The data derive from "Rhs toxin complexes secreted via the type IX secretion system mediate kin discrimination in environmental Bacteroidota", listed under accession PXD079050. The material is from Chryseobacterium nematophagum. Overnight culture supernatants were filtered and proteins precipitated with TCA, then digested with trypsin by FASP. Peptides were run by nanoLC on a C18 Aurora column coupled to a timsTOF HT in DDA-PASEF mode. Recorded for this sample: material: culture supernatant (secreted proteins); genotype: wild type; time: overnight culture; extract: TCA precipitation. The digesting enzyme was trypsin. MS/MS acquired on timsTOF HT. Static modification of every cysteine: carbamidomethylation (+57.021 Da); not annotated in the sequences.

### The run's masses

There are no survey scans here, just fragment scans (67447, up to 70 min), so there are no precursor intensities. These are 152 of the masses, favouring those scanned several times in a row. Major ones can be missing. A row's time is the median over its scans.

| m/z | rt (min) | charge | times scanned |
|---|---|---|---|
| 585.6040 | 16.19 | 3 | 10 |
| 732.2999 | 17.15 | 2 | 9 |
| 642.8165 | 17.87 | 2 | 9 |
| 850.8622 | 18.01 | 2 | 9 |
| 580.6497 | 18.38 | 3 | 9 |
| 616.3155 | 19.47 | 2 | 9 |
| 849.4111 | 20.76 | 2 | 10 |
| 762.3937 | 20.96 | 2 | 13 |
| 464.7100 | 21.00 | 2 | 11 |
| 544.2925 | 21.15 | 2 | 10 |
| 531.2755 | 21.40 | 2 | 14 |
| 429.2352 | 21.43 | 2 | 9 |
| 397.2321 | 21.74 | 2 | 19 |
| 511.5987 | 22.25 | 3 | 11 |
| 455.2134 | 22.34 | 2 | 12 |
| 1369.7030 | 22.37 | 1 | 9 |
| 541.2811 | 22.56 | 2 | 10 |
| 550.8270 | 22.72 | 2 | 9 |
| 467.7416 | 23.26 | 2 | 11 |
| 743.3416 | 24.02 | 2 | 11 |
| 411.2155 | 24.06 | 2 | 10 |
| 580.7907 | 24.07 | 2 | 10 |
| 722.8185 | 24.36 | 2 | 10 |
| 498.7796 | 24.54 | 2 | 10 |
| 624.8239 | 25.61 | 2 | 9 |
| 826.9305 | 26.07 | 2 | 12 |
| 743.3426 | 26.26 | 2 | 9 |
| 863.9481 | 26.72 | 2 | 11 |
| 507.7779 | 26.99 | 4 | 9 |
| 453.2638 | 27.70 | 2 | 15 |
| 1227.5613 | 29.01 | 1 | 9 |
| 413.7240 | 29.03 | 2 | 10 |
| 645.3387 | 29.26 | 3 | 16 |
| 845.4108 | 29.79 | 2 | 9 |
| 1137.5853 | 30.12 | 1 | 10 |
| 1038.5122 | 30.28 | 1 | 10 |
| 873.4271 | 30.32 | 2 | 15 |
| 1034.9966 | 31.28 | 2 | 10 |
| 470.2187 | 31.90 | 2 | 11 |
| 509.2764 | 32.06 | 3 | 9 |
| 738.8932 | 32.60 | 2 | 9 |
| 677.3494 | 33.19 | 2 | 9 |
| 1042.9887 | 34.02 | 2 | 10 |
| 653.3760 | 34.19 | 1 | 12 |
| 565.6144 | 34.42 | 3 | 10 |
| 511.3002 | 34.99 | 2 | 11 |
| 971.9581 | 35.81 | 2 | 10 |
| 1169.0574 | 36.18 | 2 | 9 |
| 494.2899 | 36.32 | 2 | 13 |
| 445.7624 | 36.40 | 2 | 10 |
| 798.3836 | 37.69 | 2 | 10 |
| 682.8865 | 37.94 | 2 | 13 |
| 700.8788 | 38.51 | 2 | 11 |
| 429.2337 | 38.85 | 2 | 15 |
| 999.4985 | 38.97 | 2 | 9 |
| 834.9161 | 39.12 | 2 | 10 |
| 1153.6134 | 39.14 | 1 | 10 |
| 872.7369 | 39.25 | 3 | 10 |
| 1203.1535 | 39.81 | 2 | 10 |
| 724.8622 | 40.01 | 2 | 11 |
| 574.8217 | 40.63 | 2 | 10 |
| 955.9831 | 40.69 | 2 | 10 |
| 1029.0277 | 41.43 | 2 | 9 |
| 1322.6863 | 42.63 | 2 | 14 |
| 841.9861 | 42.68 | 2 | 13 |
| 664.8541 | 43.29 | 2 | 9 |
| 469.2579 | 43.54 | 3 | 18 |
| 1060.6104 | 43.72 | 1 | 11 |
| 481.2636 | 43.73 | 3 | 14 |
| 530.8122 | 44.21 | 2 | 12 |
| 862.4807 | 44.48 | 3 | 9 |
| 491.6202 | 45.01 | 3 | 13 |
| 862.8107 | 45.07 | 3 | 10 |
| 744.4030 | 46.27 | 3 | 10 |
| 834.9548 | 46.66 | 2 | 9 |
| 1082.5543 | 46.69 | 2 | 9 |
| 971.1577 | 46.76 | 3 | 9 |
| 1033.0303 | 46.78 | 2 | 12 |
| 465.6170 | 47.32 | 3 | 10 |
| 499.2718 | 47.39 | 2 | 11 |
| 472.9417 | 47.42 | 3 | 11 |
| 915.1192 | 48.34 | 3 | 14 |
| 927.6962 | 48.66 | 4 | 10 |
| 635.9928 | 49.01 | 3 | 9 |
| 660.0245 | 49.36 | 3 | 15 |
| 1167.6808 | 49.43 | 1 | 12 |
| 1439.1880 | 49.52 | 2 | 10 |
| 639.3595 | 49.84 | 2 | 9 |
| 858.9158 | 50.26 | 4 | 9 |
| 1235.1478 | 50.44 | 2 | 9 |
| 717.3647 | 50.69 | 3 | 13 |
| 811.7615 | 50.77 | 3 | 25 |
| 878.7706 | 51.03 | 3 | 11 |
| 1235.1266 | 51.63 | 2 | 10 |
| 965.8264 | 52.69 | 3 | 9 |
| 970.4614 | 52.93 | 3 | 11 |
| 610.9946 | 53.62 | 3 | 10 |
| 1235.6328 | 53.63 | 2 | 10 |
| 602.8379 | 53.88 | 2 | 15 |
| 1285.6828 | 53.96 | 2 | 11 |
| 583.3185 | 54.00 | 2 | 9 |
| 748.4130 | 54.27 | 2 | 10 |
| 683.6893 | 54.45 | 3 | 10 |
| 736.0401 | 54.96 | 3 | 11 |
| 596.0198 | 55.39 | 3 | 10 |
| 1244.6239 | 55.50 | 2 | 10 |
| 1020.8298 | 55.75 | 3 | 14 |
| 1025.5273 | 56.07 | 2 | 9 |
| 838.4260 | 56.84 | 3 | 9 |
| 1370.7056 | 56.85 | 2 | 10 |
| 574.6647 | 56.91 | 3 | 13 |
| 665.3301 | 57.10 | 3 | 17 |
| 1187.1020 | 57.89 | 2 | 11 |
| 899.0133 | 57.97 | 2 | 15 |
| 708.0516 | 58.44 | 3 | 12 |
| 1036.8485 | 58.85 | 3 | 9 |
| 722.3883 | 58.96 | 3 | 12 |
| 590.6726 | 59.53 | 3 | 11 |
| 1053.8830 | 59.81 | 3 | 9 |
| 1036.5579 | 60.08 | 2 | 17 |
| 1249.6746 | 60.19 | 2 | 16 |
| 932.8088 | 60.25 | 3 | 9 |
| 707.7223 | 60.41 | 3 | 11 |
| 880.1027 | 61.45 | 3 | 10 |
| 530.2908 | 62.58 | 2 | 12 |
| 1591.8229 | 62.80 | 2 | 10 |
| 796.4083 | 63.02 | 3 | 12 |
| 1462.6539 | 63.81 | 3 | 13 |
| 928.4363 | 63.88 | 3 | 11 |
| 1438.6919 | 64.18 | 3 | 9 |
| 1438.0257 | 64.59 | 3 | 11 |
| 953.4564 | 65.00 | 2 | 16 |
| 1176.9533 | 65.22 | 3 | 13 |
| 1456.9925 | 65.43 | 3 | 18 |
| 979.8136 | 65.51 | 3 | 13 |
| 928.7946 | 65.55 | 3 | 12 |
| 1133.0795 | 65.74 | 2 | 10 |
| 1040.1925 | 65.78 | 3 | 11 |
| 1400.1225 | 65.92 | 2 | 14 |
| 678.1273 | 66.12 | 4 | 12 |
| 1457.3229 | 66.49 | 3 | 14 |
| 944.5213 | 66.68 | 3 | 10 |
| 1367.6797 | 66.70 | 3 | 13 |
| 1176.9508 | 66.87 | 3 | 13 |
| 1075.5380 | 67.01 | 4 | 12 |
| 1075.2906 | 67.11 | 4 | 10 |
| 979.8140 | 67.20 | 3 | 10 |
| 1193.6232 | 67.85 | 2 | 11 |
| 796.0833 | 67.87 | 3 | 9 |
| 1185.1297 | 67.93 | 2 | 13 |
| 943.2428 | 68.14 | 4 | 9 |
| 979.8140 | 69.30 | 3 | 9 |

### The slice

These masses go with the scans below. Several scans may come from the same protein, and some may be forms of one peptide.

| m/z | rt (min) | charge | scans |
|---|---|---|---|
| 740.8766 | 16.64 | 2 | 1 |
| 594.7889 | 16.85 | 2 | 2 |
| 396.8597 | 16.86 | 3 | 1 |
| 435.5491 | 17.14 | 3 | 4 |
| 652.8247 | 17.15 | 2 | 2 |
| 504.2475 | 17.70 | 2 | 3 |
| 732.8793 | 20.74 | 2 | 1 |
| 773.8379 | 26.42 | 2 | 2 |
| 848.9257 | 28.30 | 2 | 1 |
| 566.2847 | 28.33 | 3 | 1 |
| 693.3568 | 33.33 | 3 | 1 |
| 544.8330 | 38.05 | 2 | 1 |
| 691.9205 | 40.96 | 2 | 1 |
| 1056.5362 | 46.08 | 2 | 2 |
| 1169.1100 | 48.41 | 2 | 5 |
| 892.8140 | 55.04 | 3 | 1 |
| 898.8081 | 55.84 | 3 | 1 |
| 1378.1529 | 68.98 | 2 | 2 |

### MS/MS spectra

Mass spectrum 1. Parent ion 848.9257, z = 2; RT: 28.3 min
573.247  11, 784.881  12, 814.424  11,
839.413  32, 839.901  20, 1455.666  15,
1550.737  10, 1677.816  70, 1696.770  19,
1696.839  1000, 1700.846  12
Ion assignments: 1696.84 precursor; 1455.67 y11; 784.88 y12^2; 814.42 y6; 573.25 y4; 1550.74 b12
What it could be:
1. KLDTFYDKIHECK, probability 90%

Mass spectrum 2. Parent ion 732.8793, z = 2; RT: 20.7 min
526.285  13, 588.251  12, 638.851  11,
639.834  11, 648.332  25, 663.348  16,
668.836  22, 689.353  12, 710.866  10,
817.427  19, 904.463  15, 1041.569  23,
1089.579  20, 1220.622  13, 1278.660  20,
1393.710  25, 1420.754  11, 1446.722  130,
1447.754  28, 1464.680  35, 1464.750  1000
Ion assignments: 1464.75 precursor; 648.33 y6; 1089.58 b10; 817.43 b7; 904.46 b8; 588.25 b5-NH3
What it could be:
1. TSMREIVSGKDNK, probability 90%

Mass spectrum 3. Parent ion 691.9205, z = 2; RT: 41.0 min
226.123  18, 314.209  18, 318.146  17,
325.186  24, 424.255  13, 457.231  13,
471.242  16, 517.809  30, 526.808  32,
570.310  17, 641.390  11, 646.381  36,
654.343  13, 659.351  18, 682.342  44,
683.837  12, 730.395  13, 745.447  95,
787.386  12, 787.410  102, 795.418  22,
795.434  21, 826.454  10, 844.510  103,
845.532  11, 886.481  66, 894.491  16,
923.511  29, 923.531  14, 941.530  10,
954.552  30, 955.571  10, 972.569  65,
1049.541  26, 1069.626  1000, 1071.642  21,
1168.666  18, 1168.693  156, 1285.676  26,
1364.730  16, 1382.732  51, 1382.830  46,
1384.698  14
Ion assignments: 1069.63 y9; 1168.69 y10; 844.51 y7; 745.45 y6; 972.57 y8; 1382.83 precursor; 682.34 int(PQVVEE); 646.38 y5; 526.81 y9-NH3^2; 954.55 y8-H2O; 325.19 int(VPQ); 314.21 b3; 471.24 int(VEEL); 457.23 int(VVEE); 424.26 int(VPQV); 641.39 y11^2
What it could be:
1. TLVPQVVEELKK, probability 99%

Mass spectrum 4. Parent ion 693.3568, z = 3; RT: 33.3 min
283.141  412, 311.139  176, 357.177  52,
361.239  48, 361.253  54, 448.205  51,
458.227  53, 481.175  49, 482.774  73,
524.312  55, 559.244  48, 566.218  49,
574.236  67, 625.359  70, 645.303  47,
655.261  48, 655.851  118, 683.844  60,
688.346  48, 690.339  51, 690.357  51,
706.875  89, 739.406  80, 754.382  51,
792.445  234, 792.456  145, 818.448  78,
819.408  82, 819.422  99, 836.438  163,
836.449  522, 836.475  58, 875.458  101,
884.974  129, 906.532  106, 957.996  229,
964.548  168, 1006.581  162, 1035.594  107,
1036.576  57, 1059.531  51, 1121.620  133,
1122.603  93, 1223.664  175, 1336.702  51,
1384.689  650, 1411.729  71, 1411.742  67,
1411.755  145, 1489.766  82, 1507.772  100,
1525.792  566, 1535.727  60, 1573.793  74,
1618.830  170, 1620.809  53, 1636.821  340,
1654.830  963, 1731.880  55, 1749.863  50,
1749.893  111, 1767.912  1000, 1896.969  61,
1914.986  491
Ion assignments: 1767.91 y16; 1654.83 y15; 1525.79 y14; 836.45 y7; 1914.99 y17; 283.14 a2; 1636.82 y15-H2O; 958.00 y17^2; 311.14 b2; 1223.66 y11; 964.55 y8; 655.85 y12^2; 1749.89 y16-H2O; 1035.59 y9; 875.46 y16-H2O^2; 1507.77 y14-H2O; 819.42 y7-NH3; 1122.60 y10; 819.41 y15-NH3^2; 739.41 y6; 818.45 y7-H2O; 482.77 y8^2; 625.36 y5; 1411.74 y13; 1896.97 y17-H2O; 524.31 y4; 458.23 int(IENT); 357.18 int(IEN); 754.38 y14-H2O^2; 361.24 y3
What it could be:
1. YFIENTSTSAKPNTYTLK, probability 99%

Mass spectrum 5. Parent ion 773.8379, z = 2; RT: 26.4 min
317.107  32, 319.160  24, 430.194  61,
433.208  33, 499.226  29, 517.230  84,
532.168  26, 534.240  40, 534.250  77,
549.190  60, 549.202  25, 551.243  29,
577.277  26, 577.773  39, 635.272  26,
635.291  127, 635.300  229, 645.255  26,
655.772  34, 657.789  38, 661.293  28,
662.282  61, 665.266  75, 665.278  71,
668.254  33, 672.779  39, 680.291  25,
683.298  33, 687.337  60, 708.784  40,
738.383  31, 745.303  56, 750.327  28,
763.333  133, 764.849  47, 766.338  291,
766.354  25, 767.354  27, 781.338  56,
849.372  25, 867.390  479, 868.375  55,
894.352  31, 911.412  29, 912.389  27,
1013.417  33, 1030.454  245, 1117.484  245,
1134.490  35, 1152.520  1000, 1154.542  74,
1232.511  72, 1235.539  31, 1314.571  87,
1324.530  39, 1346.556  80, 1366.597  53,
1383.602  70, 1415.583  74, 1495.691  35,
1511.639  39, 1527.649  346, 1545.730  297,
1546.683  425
Ion assignments: 867.39 y7; 766.34 y6; 1117.48 y9; 1030.45 y8; 635.30 y5; 763.33 b7-H2O; 517.23 b5; 1346.56 y11; 534.25 y4; 665.27 y11-NH3^2; 1415.58 y12-H2O; 1232.51 y10; 430.19 b4; 662.28 b6-H2O; 781.34 b7; 708.78 y12-NH3^2; 433.21 y3; 1013.42 b9; 317.11 int(SND); 912.39 b8; 680.29 b6; 849.37 y7-H2O
What it could be:
1. LSNDSYTMTTEER, probability 99%

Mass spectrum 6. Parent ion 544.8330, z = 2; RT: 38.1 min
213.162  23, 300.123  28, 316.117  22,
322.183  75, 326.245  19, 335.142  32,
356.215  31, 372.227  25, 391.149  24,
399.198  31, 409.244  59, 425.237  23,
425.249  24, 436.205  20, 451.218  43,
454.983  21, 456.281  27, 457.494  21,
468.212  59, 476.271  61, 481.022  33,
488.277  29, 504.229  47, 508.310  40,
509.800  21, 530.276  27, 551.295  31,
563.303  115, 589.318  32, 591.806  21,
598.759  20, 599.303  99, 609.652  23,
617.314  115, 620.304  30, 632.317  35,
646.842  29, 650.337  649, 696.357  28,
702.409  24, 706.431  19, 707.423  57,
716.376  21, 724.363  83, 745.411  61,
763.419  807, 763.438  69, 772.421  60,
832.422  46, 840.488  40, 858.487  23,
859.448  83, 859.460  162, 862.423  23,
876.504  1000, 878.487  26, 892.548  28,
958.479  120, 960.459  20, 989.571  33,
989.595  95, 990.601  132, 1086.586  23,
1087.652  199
Ion assignments: 876.50 y8; 763.42 y7; 650.34 y6; 563.30 y5; 989.60 y9; 476.27 y4; 745.41 y7-H2O; 632.32 y6-H2O; 391.15 int(SSSE); 213.16 b2; 858.49 y8-H2O; 326.25 b3
What it could be:
1. VIILSSSELK, probability 99%
Probable co-eluting peptide: DLSTYVVYK (2+, m/z 544.29): 409.24 y3; 508.31 y4; 772.42 y6; 859.46 y7

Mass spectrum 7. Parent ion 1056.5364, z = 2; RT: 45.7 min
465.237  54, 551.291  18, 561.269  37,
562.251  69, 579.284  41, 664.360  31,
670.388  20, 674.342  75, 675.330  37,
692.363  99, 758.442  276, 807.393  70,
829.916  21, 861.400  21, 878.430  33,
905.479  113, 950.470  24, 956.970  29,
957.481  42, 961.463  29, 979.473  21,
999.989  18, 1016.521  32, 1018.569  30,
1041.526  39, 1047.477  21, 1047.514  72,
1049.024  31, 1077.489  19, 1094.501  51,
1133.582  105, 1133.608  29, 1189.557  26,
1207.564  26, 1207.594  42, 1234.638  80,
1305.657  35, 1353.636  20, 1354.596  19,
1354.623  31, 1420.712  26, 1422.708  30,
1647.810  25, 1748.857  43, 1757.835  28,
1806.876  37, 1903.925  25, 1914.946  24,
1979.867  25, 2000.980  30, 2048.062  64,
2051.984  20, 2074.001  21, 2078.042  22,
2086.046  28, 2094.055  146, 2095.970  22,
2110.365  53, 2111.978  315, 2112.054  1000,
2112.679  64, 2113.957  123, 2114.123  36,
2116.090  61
Ion assignments: 2112.05 precursor; 758.44 y7; 905.48 y8; 1133.58 y10; 692.36 b6; 1234.64 y11; 674.34 b6-H2O; 1047.51 precursor-H2O^2; 807.39 b7; 562.25 b5-NH3; 465.24 b4; 1094.50 b10; 1748.86 y16; 1207.59 b11; 579.28 b5; 561.27 b5-H2O; 675.33 b6-NH3; 1305.66 y12; 878.43 b8; 1354.62 b12; 1018.57 y9; 961.46 b9-H2O; 1189.56 b11-H2O; 1420.71 y13; 1647.81 y15; 979.47 b9; 861.40 b8-NH3; 1077.49 b10-NH3; 999.99 y18^2
What it could be:
1. LSYTNLDATDIM[Oxidation]PNSSLIK, probability 99%

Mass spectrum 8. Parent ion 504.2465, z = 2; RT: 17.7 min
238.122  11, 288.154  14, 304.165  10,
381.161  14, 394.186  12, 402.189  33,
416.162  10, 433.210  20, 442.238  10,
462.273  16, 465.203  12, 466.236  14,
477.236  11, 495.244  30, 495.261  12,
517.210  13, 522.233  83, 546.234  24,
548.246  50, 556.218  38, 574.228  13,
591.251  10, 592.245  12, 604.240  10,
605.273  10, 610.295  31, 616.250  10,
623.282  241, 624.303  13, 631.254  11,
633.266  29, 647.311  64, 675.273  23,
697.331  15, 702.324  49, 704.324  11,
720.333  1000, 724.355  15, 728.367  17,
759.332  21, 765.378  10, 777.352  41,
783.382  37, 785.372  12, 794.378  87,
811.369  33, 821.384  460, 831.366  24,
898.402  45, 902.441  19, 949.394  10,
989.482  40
Ion assignments: 720.33 y7; 821.38 y8; 623.28 y6; 522.23 y5; 702.32 y7-H2O; 402.19 y8-H2O^2; 495.24 precursor-H2O^2; 902.44 y9-H2O; 288.15 b3; 574.23 int(PTGCSA); 416.16 int(PTGC); 605.27 y6-H2O
What it could be:
1. SVTPTGCSAK, probability 90%

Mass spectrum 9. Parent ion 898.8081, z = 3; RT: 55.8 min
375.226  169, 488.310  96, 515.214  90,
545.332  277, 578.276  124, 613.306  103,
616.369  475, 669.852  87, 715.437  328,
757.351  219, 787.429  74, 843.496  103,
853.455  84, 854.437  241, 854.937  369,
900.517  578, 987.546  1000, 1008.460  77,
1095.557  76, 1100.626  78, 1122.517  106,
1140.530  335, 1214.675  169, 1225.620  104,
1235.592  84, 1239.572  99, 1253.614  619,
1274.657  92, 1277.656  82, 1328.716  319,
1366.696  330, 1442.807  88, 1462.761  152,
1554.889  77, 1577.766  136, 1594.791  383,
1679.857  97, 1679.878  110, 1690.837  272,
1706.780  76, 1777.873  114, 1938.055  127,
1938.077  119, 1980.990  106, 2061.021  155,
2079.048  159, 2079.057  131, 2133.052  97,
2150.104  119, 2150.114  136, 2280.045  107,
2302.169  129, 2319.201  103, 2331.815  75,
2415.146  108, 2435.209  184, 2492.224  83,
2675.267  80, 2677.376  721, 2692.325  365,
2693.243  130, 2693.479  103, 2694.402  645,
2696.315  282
Ion assignments: 987.55 y10; 2694.40 precursor; 1253.61 b12; 900.52 y9; 616.37 y6; 1594.79 b15; 854.94 b16^2 iso1; 1140.53 b11; 1366.70 b13; 715.44 y7; 1328.72 y13; 545.33 y5; 1690.84 b16-NH3; 854.44 b16^2; 757.35 b7; 2435.21 b24; 1214.68 y12; 375.23 y3; 2079.05 b20; 2061.02 b20-H2O; 1577.77 b15-NH3; 2302.17 b23-H2O; 1938.06 y19; 2150.10 b21; 1777.87 b17-NH3; 1122.52 b11-H2O; 1225.62 a12; 843.50 y8; 2133.05 b21-NH3; 488.31 y4; 1274.66 b25^2; 515.21 b5; 1235.59 b12-H2O; 1100.63 y11; 1554.89 y15; 1095.56 b22-NH3^2
What it could be:
1. GDDINKNPTANLLNNLSGQVAGLDIK, probability 99%

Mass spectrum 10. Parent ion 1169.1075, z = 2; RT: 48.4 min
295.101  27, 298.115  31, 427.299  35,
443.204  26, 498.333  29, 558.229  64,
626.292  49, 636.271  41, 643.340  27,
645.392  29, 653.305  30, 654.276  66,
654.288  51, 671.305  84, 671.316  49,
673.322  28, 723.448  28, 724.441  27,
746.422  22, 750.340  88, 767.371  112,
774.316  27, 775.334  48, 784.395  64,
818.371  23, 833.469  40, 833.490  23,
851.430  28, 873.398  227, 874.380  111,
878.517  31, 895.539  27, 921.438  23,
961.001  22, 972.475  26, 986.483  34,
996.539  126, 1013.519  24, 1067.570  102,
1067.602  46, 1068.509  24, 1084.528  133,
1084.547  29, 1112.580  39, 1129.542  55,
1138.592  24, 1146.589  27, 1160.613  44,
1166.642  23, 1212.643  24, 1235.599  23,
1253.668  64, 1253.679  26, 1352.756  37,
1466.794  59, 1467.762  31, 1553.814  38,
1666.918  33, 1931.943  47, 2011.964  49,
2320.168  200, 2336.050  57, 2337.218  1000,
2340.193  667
Ion assignments: 2337.22 precursor; 996.54 y9; 767.37 b7-NH3; 1067.57 y10; 671.31 b6; 558.23 b5; 784.40 b7; 1253.67 y12; 1466.79 y14; 654.29 b6-NH3; 1931.94 b19-H2O; 1160.61 precursor-NH3^2; 833.47 y8; 1553.81 y15; 1352.76 y13; 1666.92 y16; 298.12 b3-H2O; 653.31 b6-H2O; 645.39 y6; 1084.55 b10; 1166.64 y11
What it could be:
1. NNSQNLISNVSVAYSTGSILQK, probability 99%

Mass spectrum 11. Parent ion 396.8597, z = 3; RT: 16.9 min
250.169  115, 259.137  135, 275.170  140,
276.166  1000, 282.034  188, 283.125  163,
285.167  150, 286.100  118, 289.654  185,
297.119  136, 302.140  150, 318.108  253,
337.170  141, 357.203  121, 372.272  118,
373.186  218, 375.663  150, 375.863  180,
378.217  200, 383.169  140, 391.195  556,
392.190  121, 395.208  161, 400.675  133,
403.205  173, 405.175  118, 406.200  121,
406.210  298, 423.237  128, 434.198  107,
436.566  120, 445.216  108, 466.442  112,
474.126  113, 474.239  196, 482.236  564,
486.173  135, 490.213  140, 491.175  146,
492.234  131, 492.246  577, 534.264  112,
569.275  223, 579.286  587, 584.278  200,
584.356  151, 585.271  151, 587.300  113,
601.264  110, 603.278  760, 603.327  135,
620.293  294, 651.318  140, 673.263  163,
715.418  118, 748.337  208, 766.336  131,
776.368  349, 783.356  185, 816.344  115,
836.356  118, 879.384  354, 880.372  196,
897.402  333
Ion assignments: 276.17 y2; 603.28 y5-NH3; 492.25 y4; 391.20 y3; 879.38 y7-H2O; 897.40 y7; 406.21 b3; 620.29 y5; 569.28 b4; 373.19 y3-H2O; 378.22 a3; 474.24 y4-H2O; 880.37 y7-NH3; 783.36 y6; 302.14 y5-NH3^2; 259.14 y2-NH3; 766.34 y6-NH3; 392.19 y6^2
What it could be:
1. YKNYQTDTR, probability 99%

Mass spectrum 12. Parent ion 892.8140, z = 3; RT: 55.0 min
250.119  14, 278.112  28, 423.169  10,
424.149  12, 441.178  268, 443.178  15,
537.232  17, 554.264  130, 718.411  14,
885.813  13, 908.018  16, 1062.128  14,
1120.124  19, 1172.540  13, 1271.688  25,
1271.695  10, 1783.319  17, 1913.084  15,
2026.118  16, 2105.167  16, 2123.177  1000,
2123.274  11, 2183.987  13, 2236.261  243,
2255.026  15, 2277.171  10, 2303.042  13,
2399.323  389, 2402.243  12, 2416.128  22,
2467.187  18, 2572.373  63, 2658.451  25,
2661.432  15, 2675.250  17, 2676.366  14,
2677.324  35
Ion assignments: 2123.18 y19; 2399.32 y21; 441.18 b3; 2236.26 y20; 554.26 b4; 278.11 b2; 1271.69 y11; 537.23 b4-NH3; 2105.17 y19-H2O; 2026.12 y18; 718.41 y6; 250.12 a2; 424.15 b3-NH3; 423.17 b3-H2O
What it could be:
1. NYYIPNVIQTAKPDEIVLITSER, probability 90%

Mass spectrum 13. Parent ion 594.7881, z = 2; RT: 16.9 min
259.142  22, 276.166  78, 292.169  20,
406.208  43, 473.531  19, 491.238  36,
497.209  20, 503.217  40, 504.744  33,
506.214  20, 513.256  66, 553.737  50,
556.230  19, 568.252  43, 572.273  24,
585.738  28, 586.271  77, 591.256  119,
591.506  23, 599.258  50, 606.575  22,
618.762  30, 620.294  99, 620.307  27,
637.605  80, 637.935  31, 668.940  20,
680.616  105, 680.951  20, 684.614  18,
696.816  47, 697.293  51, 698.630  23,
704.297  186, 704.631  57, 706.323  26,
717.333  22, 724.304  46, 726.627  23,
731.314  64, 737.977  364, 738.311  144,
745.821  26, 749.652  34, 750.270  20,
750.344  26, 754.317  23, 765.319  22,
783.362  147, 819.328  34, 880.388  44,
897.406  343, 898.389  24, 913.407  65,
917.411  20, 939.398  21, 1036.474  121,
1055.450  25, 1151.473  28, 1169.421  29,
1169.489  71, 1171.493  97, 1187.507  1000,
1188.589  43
Same neutral mass as scan 11, in a different charge state and at about the same time. The peaks in common include scan 11's b3, y2, y5, y6 and y7.
Ion assignments: 897.41 y7; 783.36 y6; 620.29 y5; 276.17 y2; 586.27 precursor-NH3^2; 513.26 y8^2; 913.41 b7; 880.39 y7-NH3; 406.21 b3; 504.74 y8-NH3^2; 259.14 y2-NH3; 292.17 b2
What it could be:
1. YKNYQTDTR, probability 99%

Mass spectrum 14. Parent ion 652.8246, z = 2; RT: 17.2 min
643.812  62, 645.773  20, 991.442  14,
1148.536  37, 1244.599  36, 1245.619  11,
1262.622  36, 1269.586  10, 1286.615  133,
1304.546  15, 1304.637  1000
Ion assignments: 1304.64 precursor; 643.81 precursor-H2O^2
What it could be:
1. FEEEEGRRPR, probability 60%

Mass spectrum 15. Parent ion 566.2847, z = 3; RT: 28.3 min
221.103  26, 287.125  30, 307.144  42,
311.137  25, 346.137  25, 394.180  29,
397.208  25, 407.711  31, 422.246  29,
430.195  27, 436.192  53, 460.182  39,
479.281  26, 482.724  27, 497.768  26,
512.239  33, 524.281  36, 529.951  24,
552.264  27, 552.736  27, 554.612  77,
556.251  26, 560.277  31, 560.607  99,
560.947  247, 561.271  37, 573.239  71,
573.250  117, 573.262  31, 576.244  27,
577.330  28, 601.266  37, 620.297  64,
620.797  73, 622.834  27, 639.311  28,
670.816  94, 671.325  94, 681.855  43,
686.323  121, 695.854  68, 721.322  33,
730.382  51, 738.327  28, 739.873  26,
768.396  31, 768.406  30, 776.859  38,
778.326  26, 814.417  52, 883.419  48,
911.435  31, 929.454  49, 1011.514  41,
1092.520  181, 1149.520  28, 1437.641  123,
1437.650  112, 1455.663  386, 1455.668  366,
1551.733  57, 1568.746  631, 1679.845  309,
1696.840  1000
Same neutral mass as scan 1, at another charge and at about the same time. Shared peaks include scan 1's y4, y6 and y11.
Ion assignments: 1696.84 precursor; 1568.75 y12; 1455.66 y11; 1092.52 y8; 686.32 y5; 573.25 y4; 1437.65 y11-H2O; 560.61 precursor-NH3^3; 670.82 y10^2; 620.80 y9^2 iso1; 695.85 b11^2; 620.30 y9^2; 1551.73 y12-NH3; 436.19 y3; 814.42 y6; 929.45 y7; 883.42 b7; 307.14 y2; 1011.51 b8; 407.71 y6^2; 911.44 y7-H2O; 560.28 precursor-H2O^3; 768.40 b6; 287.13 y4^2
What it could be:
1. KLDTFYDKIHECK, probability 99%

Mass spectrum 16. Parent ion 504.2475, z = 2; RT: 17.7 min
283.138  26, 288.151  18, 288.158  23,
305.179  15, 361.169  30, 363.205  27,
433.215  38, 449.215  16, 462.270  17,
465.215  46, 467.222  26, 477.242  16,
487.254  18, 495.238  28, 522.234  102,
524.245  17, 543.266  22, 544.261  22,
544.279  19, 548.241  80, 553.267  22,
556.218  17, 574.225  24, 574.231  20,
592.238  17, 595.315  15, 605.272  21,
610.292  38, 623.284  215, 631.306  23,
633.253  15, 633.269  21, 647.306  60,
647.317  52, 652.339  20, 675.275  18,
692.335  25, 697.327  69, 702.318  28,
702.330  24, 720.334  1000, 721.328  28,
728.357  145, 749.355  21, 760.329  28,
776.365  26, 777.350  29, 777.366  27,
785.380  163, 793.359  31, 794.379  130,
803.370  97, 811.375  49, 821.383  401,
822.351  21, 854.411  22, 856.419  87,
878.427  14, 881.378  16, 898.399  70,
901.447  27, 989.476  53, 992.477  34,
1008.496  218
The same precursor as scan 8 and at about the same time. Shared peaks include scan 8's b3, y5, y6, y7 and y8.
Ion assignments: 720.33 y7; 821.38 y8; 623.28 y6; 522.23 y5; 803.37 y8-H2O; 465.22 y4; 702.32 y7-H2O; 495.24 precursor-H2O^2; 288.16 b3; 605.27 y6-H2O; 574.23 int(PTGCSA); 305.18 y3
What it could be:
1. SVTPTGCSAK, probability 99%

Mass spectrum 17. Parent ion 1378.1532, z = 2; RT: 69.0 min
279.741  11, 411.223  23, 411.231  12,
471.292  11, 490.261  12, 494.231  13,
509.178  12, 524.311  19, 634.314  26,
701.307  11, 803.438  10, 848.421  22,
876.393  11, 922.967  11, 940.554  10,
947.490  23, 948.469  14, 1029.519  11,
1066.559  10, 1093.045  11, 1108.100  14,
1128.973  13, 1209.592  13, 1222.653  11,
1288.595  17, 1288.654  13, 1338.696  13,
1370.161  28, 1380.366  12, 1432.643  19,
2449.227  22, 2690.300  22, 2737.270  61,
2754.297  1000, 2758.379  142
Ion assignments: 411.22 y3; 947.49 b8; 848.42 b7; 524.31 y4; 1432.64 y13; 1209.59 b10
What it could be:
1. LMELFDVVDFNGDGVNDSTYITYK, probability 90%

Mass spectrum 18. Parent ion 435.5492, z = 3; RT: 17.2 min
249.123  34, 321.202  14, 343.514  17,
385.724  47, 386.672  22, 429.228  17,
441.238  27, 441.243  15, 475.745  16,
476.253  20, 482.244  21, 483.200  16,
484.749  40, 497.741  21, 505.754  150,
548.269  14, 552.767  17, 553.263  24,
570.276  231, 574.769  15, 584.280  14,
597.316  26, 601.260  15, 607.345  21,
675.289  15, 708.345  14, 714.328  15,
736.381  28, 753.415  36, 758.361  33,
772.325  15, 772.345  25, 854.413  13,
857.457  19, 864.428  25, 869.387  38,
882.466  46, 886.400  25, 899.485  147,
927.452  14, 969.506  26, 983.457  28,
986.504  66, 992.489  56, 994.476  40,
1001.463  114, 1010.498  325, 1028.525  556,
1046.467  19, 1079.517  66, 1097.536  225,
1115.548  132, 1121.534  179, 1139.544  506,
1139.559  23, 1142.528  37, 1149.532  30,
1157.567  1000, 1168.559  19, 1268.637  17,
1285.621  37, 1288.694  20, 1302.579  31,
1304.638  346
Ion assignments: 1157.57 y9; 1028.53 y8; 1304.64 precursor; 899.49 y7; 385.72 y6^2; 753.42 y6-NH3; 249.12 a2; 441.24 y7-H2O^2; 1139.56 y9-H2O; 343.51 y8^3; 321.20 y5^2
What it could be:
1. FEEEEGRRPR, probability 99%

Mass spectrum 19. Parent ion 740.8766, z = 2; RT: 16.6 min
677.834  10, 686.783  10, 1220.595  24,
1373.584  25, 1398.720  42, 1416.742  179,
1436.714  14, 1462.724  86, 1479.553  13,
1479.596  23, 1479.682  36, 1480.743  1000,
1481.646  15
Ion assignments: 1480.74 precursor; 1220.60 b11
What it could be:
1. TSM[Oxidation]REIVSGKDNK, probability 60%

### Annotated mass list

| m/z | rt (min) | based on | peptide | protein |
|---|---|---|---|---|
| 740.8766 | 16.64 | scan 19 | TSM[Oxidation]REIVSGKDNK (uncertain) | Lipocalin-like domain-containing protein (A0A3M7LE70), if the peptide is right |
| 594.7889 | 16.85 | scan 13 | YKNYQTDTR | SusC/RagA family TonB-linked outer membrane protein (A0A3M7L7P7) |
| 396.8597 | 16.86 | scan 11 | YKNYQTDTR | SusC/RagA family TonB-linked outer membrane protein (A0A3M7L7P7) |
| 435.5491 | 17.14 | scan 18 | FEEEEGRRPR | methylmalonyl-CoA mutase (A0A3M7TDW9) |
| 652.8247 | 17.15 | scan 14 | FEEEEGRRPR (uncertain) | methylmalonyl-CoA mutase (A0A3M7TDW9), if the peptide is right |
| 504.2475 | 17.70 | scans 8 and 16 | SVTPTGCSAK | Lipocalin-like domain-containing protein (A0A3M7LE70) |
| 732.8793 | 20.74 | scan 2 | TSMREIVSGKDNK | Lipocalin-like domain-containing protein (A0A3M7LE70) |
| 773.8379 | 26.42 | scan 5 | LSNDSYTMTTEER | SusC/RagA family TonB-linked outer membrane protein (A0A3M7L7P7) |
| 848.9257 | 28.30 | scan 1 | KLDTFYDKIHECK | Ribosome-associated translation inhibitor RaiA (A0A3M7L9B3) |
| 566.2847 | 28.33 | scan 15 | KLDTFYDKIHECK | Ribosome-associated translation inhibitor RaiA (A0A3M7L9B3) |
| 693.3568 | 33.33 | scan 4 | YFIENTSTSAKPNTYTLK | S9 family peptidase (A0A3M7L8B7) |
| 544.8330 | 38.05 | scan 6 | VIILSSSELK | Lipocalin-like domain-containing protein (A0A3M7LE70) |
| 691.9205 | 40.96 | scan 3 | TLVPQVVEELKK | methylmalonyl-CoA mutase (A0A3M7TDW9) |
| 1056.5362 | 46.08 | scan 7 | LSYTNLDATDIM[Oxidation]PNSSLIK | SusC/RagA family TonB-linked outer membrane protein (A0A3M7L7P7) |
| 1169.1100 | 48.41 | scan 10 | NNSQNLISNVSVAYSTGSILQK | SusC/RagA family TonB-linked outer membrane protein (A0A3M7L7P7) |
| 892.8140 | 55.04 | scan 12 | NYYIPNVIQTAKPDEIVLITSER | S9 family peptidase (A0A3M7L8B7) |
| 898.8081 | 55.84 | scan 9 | GDDINKNPTANLLNNLSGQVAGLDIK | SusC/RagA family TonB-linked outer membrane protein (A0A3M7L7P7) |
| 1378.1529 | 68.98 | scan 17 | LMELFDVVDFNGDGVNDSTYITYK | Lipocalin-like domain-containing protein (A0A3M7LE70) |

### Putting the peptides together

- Scans 2, 6, 8, 16 and 17: 4 peptides of Lipocalin-like domain-containing protein (D1632_09260, A0A3M7LE70). These scans cover residues 37-49, 54-63 and 119-152 of its 153 residues. Scan 19 may belong here too.
- Scans 3 and 18: 2 peptides of methylmalonyl-CoA mutase (D1631_04210, A0A3M7TDW9). These scans cover residues 571-580 and 644-655 of its 705 residues. Scan 14 may belong here too.
- Scans 4 and 12: 2 peptides of S9 family peptidase (D1632_15785, A0A3M7L8B7). These scans cover residues 258-280 and 413-430 of its 709 residues.
- Scans 5, 7, 9, 10, 11 and 13: 5 peptides of SusC/RagA family TonB-linked outer membrane protein (D1632_16910, A0A3M7L7P7). These scans cover residues 61-86, 306-324, 423-431, 454-466 and 700-721 of its 1019 residues.